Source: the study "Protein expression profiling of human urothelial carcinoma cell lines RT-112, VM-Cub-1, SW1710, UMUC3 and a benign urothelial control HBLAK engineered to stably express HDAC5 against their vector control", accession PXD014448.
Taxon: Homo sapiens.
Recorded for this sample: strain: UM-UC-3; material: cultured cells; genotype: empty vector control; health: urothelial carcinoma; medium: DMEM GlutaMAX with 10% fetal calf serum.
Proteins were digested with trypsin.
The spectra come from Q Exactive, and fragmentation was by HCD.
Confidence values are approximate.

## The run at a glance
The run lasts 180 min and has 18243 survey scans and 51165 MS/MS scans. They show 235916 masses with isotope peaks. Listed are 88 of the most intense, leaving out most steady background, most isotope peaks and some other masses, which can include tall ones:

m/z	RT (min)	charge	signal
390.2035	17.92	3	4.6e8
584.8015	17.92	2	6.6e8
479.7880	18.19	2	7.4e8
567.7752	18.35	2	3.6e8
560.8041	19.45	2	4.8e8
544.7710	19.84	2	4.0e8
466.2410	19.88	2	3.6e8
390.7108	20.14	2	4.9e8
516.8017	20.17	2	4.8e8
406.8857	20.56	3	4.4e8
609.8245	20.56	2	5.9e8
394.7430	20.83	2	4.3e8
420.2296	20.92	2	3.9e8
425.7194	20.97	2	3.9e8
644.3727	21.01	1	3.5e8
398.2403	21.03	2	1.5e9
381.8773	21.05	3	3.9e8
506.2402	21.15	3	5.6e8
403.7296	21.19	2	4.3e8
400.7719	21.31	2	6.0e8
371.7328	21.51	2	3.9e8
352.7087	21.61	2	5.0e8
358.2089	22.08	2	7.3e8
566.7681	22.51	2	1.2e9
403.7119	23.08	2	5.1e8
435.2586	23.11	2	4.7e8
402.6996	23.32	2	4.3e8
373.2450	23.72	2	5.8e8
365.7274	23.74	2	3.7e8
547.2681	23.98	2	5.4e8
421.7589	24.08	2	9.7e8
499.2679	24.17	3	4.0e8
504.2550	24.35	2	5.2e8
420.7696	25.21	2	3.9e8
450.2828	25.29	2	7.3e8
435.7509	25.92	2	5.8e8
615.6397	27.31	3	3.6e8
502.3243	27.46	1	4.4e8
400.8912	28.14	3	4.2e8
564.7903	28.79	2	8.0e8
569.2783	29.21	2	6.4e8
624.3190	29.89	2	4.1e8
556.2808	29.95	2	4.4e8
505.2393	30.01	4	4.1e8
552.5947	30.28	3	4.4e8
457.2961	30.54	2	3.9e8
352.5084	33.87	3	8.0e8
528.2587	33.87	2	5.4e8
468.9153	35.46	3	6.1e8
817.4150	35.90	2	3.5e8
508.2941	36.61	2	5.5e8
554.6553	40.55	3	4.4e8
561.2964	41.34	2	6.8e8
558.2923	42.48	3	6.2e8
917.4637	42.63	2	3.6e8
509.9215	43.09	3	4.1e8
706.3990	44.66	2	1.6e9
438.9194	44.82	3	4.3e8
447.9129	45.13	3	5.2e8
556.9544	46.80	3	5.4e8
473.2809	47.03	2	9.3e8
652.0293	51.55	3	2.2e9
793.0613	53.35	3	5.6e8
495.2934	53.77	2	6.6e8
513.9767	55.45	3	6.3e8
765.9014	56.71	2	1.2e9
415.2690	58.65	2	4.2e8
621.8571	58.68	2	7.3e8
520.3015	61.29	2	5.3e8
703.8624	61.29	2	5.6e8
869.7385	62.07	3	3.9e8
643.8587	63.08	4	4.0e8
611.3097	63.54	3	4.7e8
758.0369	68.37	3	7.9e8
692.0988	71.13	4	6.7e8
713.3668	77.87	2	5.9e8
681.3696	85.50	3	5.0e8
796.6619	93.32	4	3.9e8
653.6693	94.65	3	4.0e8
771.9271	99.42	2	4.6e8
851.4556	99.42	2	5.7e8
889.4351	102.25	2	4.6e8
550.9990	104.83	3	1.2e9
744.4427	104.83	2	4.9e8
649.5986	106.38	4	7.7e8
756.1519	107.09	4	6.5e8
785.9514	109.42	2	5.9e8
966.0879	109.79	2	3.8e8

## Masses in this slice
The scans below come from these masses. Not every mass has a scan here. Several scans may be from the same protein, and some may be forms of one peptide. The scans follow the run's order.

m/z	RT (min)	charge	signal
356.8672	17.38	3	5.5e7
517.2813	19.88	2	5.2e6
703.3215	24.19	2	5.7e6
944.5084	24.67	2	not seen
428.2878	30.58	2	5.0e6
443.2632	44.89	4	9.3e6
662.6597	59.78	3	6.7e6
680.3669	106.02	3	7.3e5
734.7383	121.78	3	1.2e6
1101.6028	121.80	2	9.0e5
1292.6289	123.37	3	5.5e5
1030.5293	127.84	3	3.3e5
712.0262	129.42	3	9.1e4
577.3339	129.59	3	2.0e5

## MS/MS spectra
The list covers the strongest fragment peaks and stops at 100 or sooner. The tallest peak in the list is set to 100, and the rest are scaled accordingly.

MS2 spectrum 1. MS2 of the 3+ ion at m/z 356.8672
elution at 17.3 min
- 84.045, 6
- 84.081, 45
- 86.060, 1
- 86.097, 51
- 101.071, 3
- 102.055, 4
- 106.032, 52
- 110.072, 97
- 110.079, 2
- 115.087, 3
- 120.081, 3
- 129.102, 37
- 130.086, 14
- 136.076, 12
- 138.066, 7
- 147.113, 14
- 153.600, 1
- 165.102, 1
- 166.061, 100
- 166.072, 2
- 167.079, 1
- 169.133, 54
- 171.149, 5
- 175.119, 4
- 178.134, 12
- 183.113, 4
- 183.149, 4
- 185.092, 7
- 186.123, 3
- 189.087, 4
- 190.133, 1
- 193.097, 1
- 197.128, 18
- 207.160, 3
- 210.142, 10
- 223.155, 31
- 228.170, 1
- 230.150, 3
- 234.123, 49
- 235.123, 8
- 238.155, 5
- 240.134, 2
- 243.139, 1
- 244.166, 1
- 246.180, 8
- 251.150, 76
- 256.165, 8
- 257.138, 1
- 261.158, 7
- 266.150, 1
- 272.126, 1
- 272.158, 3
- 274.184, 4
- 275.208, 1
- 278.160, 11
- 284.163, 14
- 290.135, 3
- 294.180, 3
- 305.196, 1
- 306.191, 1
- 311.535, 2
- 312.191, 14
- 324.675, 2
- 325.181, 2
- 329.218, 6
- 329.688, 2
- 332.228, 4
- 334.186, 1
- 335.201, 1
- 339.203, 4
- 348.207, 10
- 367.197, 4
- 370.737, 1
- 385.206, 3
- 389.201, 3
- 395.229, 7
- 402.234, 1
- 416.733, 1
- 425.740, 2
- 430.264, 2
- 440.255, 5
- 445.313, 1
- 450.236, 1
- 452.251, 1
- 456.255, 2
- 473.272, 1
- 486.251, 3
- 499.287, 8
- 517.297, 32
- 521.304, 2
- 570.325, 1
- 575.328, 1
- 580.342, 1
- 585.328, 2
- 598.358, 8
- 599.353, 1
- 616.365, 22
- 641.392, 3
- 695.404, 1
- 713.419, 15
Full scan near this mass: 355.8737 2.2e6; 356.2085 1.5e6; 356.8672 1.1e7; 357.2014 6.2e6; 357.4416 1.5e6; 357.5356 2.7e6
Plausible peptides:
1. KKTYQC(cam)IK 45%
Source protein: Zinc finger protein 423 (ZNF423, Q2M1K9) (or a close relative), if the peptide is right
Peak identities:
* 86.097 = L/I immonium
* 84.081 = K-NH3 immonium
* 129.102 = b2^2+
* 130.086 = y1-NH3
* 147.113 = y1
* 136.076 = Y immonium
* 261.158 = b4^2+
* 84.045 = Q-NH3 immonium
* 101.071 = Q immonium
* 325.181 = b5^2+
* 521.304 = b4

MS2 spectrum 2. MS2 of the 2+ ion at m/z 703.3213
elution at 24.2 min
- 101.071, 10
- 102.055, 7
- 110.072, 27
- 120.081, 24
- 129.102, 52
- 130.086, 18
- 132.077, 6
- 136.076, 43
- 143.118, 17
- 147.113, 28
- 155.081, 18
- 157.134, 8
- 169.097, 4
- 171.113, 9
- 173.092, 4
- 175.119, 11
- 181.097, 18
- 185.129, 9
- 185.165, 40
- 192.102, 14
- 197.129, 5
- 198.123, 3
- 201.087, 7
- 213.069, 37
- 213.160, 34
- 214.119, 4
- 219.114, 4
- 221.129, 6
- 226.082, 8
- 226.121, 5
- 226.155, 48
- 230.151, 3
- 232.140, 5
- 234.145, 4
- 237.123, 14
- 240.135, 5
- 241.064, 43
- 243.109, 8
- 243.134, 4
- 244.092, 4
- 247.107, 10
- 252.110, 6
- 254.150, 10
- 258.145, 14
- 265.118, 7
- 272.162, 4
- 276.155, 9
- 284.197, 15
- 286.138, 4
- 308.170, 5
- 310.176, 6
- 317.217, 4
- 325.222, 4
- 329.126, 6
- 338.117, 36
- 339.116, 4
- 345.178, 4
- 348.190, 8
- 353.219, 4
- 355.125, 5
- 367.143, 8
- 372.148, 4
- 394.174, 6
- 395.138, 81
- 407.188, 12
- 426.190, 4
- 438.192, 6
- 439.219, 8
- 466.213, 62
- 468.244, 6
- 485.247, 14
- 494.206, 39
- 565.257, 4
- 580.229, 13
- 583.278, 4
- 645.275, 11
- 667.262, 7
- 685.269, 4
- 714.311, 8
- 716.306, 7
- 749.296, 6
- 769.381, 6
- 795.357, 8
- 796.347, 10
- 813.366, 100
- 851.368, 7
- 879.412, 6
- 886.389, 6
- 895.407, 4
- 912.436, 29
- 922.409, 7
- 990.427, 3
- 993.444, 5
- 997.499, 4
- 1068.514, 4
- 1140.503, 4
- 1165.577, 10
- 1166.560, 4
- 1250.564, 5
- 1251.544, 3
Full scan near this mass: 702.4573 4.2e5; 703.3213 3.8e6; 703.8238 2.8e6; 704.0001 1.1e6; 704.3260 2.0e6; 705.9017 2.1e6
Plausible peptides:
1. C(pyrocam)PPGVVPAC(cam)HNSK 75%
Source protein: Fatty acid synthase (FASN, P49327), if the peptide is right
Peak identities:
* 813.366 = y7
* 395.138 = b4
* 466.213 = a5
* 129.102 = y1-H2O
* 241.064 = b2
* 494.206 = b5
* 213.069 = a2
* 338.117 = b3
* 912.436 = y8
* 147.113 = y1
* 110.072 = H immonium
* 130.086 = y1-NH3
* 155.081 = int PG
* 485.247 = y4
* 580.229 = int PAC(cam)HN
* 407.188 = y7^2+
* 645.275 = y5
* 254.150 = int PGV
* 1165.577 = y11
* 796.347 = y7-NH3
* 348.190 = y3
* 367.143 = a4
* 795.357 = y7-H2O
* 667.262 = int PAC(cam)HNS
* 329.126 = int PAC(cam)
* 252.110 = int HN
* 197.129 = int VP
* 234.145 = y2
* 169.097 = int PA
* 353.219 = int PGVV
* 895.407 = y8-NH3

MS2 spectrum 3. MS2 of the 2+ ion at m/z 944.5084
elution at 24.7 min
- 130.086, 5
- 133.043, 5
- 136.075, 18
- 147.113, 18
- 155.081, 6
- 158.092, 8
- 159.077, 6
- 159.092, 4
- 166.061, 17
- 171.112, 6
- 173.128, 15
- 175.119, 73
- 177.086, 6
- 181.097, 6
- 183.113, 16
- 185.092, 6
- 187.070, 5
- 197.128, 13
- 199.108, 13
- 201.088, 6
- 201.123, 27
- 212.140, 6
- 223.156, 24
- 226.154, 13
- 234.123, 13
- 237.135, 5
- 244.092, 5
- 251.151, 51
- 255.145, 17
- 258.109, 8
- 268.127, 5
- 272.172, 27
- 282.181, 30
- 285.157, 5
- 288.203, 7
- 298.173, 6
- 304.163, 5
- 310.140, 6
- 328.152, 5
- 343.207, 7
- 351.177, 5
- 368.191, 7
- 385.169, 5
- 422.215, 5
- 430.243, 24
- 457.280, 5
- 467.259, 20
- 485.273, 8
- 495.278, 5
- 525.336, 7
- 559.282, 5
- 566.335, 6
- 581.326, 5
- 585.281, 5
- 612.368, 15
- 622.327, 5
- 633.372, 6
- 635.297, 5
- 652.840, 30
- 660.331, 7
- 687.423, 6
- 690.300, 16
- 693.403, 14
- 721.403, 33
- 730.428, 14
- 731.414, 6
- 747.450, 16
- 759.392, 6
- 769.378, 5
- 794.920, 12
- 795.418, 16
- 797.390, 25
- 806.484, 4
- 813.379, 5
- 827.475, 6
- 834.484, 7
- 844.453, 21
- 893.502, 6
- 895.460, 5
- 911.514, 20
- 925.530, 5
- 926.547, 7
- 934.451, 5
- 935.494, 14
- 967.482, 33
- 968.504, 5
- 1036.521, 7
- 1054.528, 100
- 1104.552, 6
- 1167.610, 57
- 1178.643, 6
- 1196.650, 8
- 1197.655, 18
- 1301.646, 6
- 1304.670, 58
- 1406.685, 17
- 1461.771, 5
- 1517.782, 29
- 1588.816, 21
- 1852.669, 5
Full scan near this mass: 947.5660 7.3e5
Plausible peptides:
1. VTVAGGVHISGLHTESAPR 99%
Source protein: Fatty acid synthase (FASN, P49327)
Peak identities:
* 1054.528 = y10
* 175.119 = y1
* 1304.670 = y12
* 1167.610 = y11
* 251.151 = int HI
* 721.403 = b8
* 652.840 = y12^2+
* 282.181 = b3-H2O
* 1517.782 = y15
* 272.172 = y2
* 201.123 = b2
* 797.390 = y7
* 223.156 = int HI-CO
* 430.243 = y4
* 1588.816 = y16
* 844.453 = y17^2+
* 467.259 = b6-H2O
* 255.145 = y2-NH3
* 183.113 = b2-H2O
* 795.418 = y16^2+ isotope
* 173.128 = a2
* 693.403 = a8
* 935.494 = p-H2O^2+
* 794.920 = y16^2+
* 485.273 = b6
* 158.092 = y1-NH3
* 660.331 = y6
* 343.207 = y3
* 834.484 = b9
* 1036.521 = y10-H2O
* 759.392 = y15^2+
* 159.077 = int SA
* 566.335 = b7-H2O
* 171.112 = int VA
* 285.157 = int VAGG
* 457.280 = a6
* 559.282 = y5
* 237.135 = int VH
* 385.169 = int ESAP
* 351.177 = int GGVH
* 806.484 = a9

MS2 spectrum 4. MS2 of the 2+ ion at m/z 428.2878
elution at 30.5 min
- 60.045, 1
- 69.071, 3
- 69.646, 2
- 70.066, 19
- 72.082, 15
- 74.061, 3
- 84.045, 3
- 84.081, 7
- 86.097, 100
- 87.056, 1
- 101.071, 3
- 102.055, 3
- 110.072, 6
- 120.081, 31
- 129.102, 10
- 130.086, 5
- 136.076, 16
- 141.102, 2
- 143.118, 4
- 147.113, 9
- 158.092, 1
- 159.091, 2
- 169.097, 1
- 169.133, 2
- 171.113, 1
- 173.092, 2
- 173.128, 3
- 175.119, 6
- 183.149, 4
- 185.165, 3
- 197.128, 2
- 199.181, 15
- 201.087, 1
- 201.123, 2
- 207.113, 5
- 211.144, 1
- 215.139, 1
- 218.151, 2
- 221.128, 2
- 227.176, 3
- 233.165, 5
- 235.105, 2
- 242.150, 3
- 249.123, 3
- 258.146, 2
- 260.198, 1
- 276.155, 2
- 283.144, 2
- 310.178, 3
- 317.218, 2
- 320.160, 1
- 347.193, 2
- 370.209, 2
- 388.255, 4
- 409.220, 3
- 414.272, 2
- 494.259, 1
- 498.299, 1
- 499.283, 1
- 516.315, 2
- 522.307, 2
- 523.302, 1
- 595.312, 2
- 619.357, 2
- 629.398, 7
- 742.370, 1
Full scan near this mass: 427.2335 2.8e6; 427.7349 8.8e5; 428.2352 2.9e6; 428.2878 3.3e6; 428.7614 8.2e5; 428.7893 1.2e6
Plausible peptides:
1. LIIQAGIK 99%
Source protein: Deoxycytidylate deaminase (DCTD, P32321)
Peak identities:
* 86.097 = L/I immonium
* 199.181 = a2
* 129.102 = y1-H2O
* 147.113 = y1
* 629.398 = y6
* 84.081 = K-NH3 immonium
* 130.086 = y1-NH3
* 388.255 = y4
* 143.118 = int GI-CO
* 227.176 = b2
* 84.045 = Q-NH3 immonium
* 242.150 = int IQ
* 101.071 = Q immonium
* 370.209 = int IQAG
* 317.218 = y3
* 516.315 = y5
* 260.198 = y2
* 171.113 = int GI
* 499.283 = y5-NH3

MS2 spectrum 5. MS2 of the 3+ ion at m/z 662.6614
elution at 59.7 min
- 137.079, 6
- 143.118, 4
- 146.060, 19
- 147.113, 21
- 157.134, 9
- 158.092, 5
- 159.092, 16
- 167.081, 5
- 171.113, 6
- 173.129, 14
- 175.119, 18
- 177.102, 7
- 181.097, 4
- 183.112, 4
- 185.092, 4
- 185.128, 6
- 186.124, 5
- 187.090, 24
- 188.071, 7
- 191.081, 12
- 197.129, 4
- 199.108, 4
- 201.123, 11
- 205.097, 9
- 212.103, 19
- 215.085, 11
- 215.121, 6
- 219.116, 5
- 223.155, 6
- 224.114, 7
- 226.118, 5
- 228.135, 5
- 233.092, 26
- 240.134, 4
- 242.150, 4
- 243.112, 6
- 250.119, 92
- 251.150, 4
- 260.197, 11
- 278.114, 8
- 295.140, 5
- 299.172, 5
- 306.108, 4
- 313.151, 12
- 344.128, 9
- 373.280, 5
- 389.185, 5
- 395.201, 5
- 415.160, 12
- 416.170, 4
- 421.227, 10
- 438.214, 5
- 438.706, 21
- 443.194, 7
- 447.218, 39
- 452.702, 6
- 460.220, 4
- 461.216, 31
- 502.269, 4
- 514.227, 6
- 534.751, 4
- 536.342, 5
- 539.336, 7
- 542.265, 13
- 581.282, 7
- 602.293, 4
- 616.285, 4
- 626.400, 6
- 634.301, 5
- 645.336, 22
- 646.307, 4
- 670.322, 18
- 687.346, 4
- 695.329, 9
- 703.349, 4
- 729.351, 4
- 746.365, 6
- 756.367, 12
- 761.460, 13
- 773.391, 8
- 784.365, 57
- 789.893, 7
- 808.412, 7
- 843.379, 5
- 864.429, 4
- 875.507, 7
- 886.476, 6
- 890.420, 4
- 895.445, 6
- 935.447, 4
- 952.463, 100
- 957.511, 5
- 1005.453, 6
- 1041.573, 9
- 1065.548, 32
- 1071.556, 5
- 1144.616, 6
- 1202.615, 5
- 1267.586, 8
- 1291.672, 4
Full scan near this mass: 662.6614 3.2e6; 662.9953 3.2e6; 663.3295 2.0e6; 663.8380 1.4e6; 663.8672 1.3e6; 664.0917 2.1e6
Plausible peptides:
1. M(ox)IE(-h2o)AVQNHIGSLNWGYR 80%
Source protein: Thioredoxin reductase 1, cytoplasmic (TXNRD1, Q16881), if the peptide is right
Peak identities:
* 952.463 = y8
* 784.365 = b7
* 1065.548 = y9
* 461.216 = b8^2+
* 670.322 = b6
* 175.119 = y1
* 159.092 = W immonium
* 542.265 = b5
* 756.367 = a7
* 695.329 = y5
* 443.194 = b4
* 581.282 = y4
* 808.412 = y6
* 895.445 = y7
* 452.702 = b8-NH3^2+
* 395.201 = y3
* 299.172 = int AVQ
* 1202.615 = y10
* 158.092 = y1-NH3
* 703.349 = b13^2+
* 935.447 = y8-NH3
* 197.129 = b2-CH4SO

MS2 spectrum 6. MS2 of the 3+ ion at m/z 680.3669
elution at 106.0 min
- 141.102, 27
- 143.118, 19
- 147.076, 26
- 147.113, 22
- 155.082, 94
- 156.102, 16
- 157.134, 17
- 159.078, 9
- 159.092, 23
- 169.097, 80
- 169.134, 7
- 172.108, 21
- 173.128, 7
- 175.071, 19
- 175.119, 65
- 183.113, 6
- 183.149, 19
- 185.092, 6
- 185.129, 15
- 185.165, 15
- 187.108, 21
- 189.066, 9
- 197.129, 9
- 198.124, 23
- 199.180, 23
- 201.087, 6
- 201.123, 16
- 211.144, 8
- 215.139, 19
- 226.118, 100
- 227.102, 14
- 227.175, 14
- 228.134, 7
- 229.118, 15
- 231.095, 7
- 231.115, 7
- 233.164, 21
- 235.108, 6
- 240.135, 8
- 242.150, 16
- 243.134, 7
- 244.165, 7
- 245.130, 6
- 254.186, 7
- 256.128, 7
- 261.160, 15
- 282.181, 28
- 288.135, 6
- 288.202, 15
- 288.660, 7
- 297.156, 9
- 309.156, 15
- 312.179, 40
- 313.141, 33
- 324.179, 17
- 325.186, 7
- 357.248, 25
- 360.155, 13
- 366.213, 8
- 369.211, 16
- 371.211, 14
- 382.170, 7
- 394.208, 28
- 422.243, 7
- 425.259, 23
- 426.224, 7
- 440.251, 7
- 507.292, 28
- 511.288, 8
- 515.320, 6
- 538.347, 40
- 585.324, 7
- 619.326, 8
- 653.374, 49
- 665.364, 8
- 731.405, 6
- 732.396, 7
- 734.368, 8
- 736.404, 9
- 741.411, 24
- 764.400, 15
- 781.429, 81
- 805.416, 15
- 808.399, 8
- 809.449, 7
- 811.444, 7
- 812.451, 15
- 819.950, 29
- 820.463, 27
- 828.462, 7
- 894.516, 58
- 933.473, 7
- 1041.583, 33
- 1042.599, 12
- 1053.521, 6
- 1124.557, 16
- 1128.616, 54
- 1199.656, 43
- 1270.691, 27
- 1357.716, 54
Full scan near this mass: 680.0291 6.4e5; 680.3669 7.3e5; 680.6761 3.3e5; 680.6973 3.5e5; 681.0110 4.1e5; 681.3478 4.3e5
Plausible peptides: unknown

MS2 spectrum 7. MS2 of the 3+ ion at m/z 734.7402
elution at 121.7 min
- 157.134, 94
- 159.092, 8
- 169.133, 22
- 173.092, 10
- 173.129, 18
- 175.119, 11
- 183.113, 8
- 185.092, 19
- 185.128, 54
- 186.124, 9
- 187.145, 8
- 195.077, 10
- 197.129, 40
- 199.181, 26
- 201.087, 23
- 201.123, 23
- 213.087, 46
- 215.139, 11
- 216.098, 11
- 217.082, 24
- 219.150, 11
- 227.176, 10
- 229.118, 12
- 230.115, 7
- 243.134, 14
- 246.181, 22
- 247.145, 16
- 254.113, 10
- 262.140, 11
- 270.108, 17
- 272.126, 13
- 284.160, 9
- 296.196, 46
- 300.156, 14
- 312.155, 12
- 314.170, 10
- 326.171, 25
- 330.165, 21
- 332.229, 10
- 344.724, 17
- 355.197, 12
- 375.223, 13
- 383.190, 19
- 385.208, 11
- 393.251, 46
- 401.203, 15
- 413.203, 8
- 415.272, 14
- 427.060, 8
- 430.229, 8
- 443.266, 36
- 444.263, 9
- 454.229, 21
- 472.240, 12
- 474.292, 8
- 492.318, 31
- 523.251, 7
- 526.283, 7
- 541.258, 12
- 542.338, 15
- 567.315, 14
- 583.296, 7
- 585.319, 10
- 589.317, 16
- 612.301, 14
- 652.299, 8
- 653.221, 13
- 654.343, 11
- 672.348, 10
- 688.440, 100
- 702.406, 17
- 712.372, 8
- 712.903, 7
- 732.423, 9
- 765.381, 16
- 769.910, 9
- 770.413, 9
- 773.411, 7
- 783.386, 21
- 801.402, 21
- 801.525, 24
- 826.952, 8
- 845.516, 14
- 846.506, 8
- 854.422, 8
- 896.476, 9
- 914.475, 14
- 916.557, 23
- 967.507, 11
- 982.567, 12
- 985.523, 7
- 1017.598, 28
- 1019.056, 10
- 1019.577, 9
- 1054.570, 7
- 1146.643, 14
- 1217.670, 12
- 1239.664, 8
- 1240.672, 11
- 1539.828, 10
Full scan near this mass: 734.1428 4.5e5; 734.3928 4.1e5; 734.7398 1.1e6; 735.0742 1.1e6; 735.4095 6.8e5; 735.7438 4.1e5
Plausible peptides:
1. ALEGTLSELAAETDLPVVFVK 99%
Source protein: Thioredoxin reductase 1, cytoplasmic (TXNRD1, Q16881)
Peak identities:
* 688.440 = y6
* 157.134 = a2
* 185.128 = b2
* 296.196 = y5^2+
* 393.251 = y3
* 197.129 = y3^2+
* 443.266 = int PVVF
* 492.318 = y4
* 1017.598 = y9
* 326.171 = int DLP
* 217.082 = int SE
* 801.525 = y7
* 201.087 = int AE
* 201.123 = int LS
* 916.557 = y8
* 246.181 = y2
* 454.229 = b5-H2O
* 330.165 = int LSE
* 801.402 = b8
* 783.386 = b8-H2O
* 173.129 = int LS-CO
* 344.724 = y6^2+
* 247.145 = int VF
* 401.203 = int LEGT
* 542.338 = int PVVFV
* 914.475 = b9
* 243.134 = int LE
* 300.156 = int LEG
* 567.315 = b6-H2O
* 1146.643 = y10
* 272.126 = int AAE
* 472.240 = b5
* 1217.670 = y11
* 312.155 = int LSE-H2O
* 229.118 = int DL
* 215.139 = int TL
* 967.507 = b10-H2O
* 385.208 = int ELAA
* 219.150 = int VF-CO
* 654.343 = b7-H2O
* 672.348 = b7
* 314.170 = b3
* 173.092 = int AE-CO
* 254.113 = int AAE-H2O
* 585.319 = b6
* 896.476 = b9-H2O
* 183.113 = int LS-H2O
* 187.145 = int TL-CO
* 985.523 = b10

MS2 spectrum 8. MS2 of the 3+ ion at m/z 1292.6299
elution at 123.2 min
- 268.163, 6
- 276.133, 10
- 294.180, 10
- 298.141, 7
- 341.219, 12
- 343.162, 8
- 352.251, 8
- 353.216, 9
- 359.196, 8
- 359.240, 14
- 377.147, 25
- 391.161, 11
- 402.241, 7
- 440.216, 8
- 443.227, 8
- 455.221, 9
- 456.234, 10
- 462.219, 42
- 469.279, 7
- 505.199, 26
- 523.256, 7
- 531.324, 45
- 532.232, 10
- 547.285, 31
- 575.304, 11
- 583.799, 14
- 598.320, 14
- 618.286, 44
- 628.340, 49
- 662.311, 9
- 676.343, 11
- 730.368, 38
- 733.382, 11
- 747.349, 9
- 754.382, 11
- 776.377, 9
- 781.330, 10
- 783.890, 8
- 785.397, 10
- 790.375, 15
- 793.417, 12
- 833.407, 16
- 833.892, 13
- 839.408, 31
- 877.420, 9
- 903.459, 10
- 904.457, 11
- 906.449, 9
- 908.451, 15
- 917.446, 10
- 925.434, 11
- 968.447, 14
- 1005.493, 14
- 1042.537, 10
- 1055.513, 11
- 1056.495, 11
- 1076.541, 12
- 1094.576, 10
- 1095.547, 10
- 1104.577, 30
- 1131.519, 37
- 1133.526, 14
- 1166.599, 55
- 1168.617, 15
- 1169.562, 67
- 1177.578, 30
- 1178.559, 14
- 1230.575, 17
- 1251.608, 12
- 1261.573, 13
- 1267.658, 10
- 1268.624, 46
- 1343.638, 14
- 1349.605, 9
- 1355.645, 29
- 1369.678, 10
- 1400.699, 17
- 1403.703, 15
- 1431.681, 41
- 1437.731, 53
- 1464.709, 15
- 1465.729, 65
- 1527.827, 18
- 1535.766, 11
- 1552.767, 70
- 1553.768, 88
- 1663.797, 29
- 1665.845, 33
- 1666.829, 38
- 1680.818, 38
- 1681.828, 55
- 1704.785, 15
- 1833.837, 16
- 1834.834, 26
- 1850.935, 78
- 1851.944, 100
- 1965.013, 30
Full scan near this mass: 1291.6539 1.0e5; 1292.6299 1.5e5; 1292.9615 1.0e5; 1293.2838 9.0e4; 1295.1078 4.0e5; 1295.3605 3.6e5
Plausible peptides:
1. VIQQESYTYKDPITEFVEC(cam)LYVNFDFDGAQKK with an M+1 precursor 90%
Source protein: Eukaryotic translation initiation factor 3 subunit E (EIF3E, P60228)
Peak identities:
* 1169.562 = y10
* 628.340 = y6-H2O
* 1268.624 = y11
* 531.324 = y5
* 1431.681 = y12
* 1666.829 = b14
* 1663.797 = b27-H2O^2+
* 1355.645 = b11
* 1834.834 = y15 isotope
* 377.147 = int NFD
* 1833.837 = y15
* 1704.785 = y14
* 908.451 = y8
* 598.320 = b5
* 341.219 = b3
* 1251.608 = y11-NH3
* 793.417 = y7
* 1055.513 = y9
* 391.161 = int FDGA
* 469.279 = b4

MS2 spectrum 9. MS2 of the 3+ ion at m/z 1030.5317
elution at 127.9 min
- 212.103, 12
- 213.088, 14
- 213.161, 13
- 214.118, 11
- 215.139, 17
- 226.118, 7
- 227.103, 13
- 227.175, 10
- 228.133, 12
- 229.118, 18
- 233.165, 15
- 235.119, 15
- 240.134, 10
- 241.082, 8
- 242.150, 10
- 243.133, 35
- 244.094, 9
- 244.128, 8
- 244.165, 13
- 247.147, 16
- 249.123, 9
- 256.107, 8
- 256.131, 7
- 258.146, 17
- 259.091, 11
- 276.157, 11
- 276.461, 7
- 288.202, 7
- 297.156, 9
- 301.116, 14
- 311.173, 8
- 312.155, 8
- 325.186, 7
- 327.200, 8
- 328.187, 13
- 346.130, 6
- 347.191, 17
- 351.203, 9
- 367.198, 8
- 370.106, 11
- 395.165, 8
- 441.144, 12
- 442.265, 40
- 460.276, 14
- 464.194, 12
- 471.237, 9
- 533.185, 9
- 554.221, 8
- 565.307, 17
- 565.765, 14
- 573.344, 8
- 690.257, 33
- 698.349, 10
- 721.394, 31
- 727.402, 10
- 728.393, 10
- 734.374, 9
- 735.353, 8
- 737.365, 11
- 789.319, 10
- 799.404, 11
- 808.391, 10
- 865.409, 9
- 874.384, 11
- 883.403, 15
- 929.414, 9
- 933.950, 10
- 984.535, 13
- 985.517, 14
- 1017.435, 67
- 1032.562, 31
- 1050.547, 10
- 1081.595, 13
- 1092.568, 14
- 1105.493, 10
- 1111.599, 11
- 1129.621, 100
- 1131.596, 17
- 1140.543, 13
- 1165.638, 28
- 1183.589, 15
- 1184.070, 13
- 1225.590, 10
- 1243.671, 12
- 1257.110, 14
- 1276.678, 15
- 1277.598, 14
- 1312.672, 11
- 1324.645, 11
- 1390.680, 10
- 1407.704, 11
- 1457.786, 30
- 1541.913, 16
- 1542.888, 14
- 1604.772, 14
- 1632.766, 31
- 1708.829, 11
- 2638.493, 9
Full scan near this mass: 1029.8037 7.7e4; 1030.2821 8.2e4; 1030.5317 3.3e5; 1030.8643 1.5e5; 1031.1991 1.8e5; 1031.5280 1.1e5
Plausible peptides:
1. M(ox)ASC(cam)LE(-h2o)VLDLFLNQPHMVLSSFVLAEK 25%
2. M(ox)AS(-h2o)C(cam)LEVLDLFLNQPHMVLSSFVLAEK 10%
Too few site-determining ions to place the modification firmly.
Source protein: Fatty acid synthase (FASN, P49327), if the peptide is right
Peak identities (top candidate):
* 1017.435 = b9
* 442.265 = y4-H2O
* 690.257 = b6
* 1632.766 = b14
* 1457.786 = y13
* 258.146 = y2-H2O
* 347.191 = y3
* 1183.589 = b21-H2O^2+
* 460.276 = y4
* 1277.598 = b11
* 1604.772 = a14
* 1257.110 = b22-H2O^2+
* 1140.543 = b20-NH3^2+
* 1184.070 = b21-NH3^2+
* 328.187 = int VLD
* 276.157 = y2
* 1407.704 = b25^2+
* 1390.680 = b12
* 789.319 = b7
* 933.950 = b16^2+

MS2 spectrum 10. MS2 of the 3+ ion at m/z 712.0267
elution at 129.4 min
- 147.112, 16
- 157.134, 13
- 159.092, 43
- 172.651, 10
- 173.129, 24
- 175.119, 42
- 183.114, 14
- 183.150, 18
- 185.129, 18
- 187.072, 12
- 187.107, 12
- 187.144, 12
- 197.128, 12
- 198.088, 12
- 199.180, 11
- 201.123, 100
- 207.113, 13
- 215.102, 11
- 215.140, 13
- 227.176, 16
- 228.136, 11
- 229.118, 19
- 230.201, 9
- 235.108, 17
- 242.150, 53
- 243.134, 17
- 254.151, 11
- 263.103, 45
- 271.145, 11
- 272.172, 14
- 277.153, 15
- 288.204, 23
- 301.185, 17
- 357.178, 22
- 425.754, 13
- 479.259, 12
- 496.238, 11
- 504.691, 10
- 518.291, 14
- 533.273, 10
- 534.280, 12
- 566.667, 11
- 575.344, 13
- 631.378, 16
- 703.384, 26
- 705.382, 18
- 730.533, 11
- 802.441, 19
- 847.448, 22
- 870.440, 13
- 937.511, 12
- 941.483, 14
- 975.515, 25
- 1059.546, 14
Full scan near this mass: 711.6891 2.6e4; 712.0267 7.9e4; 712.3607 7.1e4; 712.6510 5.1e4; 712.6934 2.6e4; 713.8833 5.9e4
Plausible peptides:
1. DLQWEMELLQSELTELR with an M+1 precursor 99%
Source protein: Disks large homolog 5 (DLG5, Q8TDM6)
Peak identities:
* 201.123 = a2
* 159.092 = W immonium
* 175.119 = y1
* 975.515 = y8
* 288.204 = y2
* 357.178 = b3
* 847.448 = y7
* 229.118 = b2
* 631.378 = y5
* 518.291 = y4
* 479.259 = y8-H2O^2+

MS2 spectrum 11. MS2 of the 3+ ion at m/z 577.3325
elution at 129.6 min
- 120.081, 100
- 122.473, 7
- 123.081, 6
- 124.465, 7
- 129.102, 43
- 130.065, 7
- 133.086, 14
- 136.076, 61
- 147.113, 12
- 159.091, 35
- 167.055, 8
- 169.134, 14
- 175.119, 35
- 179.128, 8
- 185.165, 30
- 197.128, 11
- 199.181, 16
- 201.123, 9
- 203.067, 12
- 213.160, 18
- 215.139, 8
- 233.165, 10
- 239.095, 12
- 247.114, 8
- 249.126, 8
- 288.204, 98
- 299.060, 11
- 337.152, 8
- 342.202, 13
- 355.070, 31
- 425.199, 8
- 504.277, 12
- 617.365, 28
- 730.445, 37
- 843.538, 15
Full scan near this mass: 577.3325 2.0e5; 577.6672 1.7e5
Plausible peptides:
1. VLEMSDIVLLITDIR 99%
Source protein: Guanine nucleotide-binding protein-like 1 (GNL1, P36915)
Peak identities:
* 288.204 = y2
* 730.445 = y6
* 175.119 = y1
* 185.165 = a2
* 617.365 = y5
* 213.160 = b2
* 843.538 = y7
* 342.202 = b3
* 504.277 = y4

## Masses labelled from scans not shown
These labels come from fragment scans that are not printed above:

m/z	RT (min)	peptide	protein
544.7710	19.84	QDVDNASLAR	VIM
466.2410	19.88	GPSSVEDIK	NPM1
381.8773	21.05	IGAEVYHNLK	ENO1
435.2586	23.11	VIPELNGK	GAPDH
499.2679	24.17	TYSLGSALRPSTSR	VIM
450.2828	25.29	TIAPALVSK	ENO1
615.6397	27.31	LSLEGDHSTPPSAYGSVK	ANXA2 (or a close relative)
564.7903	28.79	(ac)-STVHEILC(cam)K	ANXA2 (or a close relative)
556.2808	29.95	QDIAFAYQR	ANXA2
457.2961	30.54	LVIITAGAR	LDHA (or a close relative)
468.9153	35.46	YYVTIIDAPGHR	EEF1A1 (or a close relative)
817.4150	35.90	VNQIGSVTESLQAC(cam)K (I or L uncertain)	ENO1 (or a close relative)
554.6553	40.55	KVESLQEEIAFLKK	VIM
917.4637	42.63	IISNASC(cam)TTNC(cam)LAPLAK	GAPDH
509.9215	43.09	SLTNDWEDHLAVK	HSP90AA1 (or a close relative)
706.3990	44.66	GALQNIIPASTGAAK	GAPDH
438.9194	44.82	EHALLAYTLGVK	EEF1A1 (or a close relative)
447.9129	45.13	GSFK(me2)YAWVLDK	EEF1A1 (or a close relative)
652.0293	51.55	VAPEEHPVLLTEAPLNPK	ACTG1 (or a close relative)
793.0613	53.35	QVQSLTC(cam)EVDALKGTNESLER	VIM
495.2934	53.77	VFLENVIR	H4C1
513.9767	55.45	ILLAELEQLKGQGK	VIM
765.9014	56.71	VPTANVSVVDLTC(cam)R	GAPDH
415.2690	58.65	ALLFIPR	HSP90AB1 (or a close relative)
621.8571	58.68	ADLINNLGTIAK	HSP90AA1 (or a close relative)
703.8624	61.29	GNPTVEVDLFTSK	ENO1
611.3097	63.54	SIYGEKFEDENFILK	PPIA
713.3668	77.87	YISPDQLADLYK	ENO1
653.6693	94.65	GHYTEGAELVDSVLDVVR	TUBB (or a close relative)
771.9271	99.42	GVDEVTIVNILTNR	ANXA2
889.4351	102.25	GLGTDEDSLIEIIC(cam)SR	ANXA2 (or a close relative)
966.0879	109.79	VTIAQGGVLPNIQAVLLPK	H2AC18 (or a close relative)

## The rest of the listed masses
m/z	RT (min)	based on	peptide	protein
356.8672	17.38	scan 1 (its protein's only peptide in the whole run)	KKTYQC(cam)IK (only a guess)	ZNF423 (or a close relative), if the peptide is right (rests on one peptide)
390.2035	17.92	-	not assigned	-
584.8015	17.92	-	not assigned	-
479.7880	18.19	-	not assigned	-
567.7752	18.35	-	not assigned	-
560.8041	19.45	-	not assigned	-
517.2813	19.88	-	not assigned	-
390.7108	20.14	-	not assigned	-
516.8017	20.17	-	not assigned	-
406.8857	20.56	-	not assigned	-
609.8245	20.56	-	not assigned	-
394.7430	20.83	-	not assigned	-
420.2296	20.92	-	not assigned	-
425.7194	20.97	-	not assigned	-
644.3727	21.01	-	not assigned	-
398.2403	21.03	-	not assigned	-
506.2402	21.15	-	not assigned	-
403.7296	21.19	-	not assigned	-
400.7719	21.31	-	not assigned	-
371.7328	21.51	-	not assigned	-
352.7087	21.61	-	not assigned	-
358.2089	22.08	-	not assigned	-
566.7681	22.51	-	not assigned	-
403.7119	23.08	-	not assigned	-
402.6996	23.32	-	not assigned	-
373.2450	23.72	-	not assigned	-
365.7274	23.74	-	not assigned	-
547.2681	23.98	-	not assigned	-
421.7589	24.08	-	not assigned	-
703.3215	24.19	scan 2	C(pyrocam)PPGVVPAC(cam)HNSK (uncertain)	FASN, if the peptide is right
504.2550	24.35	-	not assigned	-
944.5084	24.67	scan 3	VTVAGGVHISGLHTESAPR	FASN
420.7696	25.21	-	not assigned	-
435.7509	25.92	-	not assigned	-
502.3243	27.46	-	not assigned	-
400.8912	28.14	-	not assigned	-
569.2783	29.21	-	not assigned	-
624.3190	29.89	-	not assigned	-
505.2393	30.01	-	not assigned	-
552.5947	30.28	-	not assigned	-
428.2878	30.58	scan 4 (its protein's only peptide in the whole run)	LIIQAGIK	DCTD (rests on one peptide)
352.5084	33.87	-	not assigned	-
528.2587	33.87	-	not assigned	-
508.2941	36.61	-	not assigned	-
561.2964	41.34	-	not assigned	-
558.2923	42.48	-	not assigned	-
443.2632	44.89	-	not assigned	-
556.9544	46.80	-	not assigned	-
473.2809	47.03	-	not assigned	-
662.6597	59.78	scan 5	M(ox)IE(-h2o)AVQNHIGSLNWGYR (uncertain)	TXNRD1, if the peptide is right
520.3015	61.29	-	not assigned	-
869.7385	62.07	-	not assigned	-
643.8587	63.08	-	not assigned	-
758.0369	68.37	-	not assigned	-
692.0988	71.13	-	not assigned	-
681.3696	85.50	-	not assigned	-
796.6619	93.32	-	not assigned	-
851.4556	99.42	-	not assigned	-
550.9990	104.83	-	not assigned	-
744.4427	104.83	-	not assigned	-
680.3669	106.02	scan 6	not assigned	-
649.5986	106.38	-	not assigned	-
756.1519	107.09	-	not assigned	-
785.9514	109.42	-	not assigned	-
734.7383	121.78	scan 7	ALEGTLSELAAETDLPVVFVK	TXNRD1
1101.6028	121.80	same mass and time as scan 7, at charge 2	ALEGTLSELAAETDLPVVFVK	TXNRD1
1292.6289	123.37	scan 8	VIQQESYTYKDPITEFVEC(cam)LYVNFDFDGAQKK with an M+1 precursor	EIF3E
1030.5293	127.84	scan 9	M(ox)ASC(cam)LE(-h2o)VLDLFLNQPHMVLSSFVLAEK (only a guess)	FASN, if the peptide is right
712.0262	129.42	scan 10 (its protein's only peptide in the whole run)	DLQWEMELLQSELTELR with an M+1 precursor	DLG5 (rests on one peptide)
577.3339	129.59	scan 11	VLEMSDIVLLITDIR	GNL1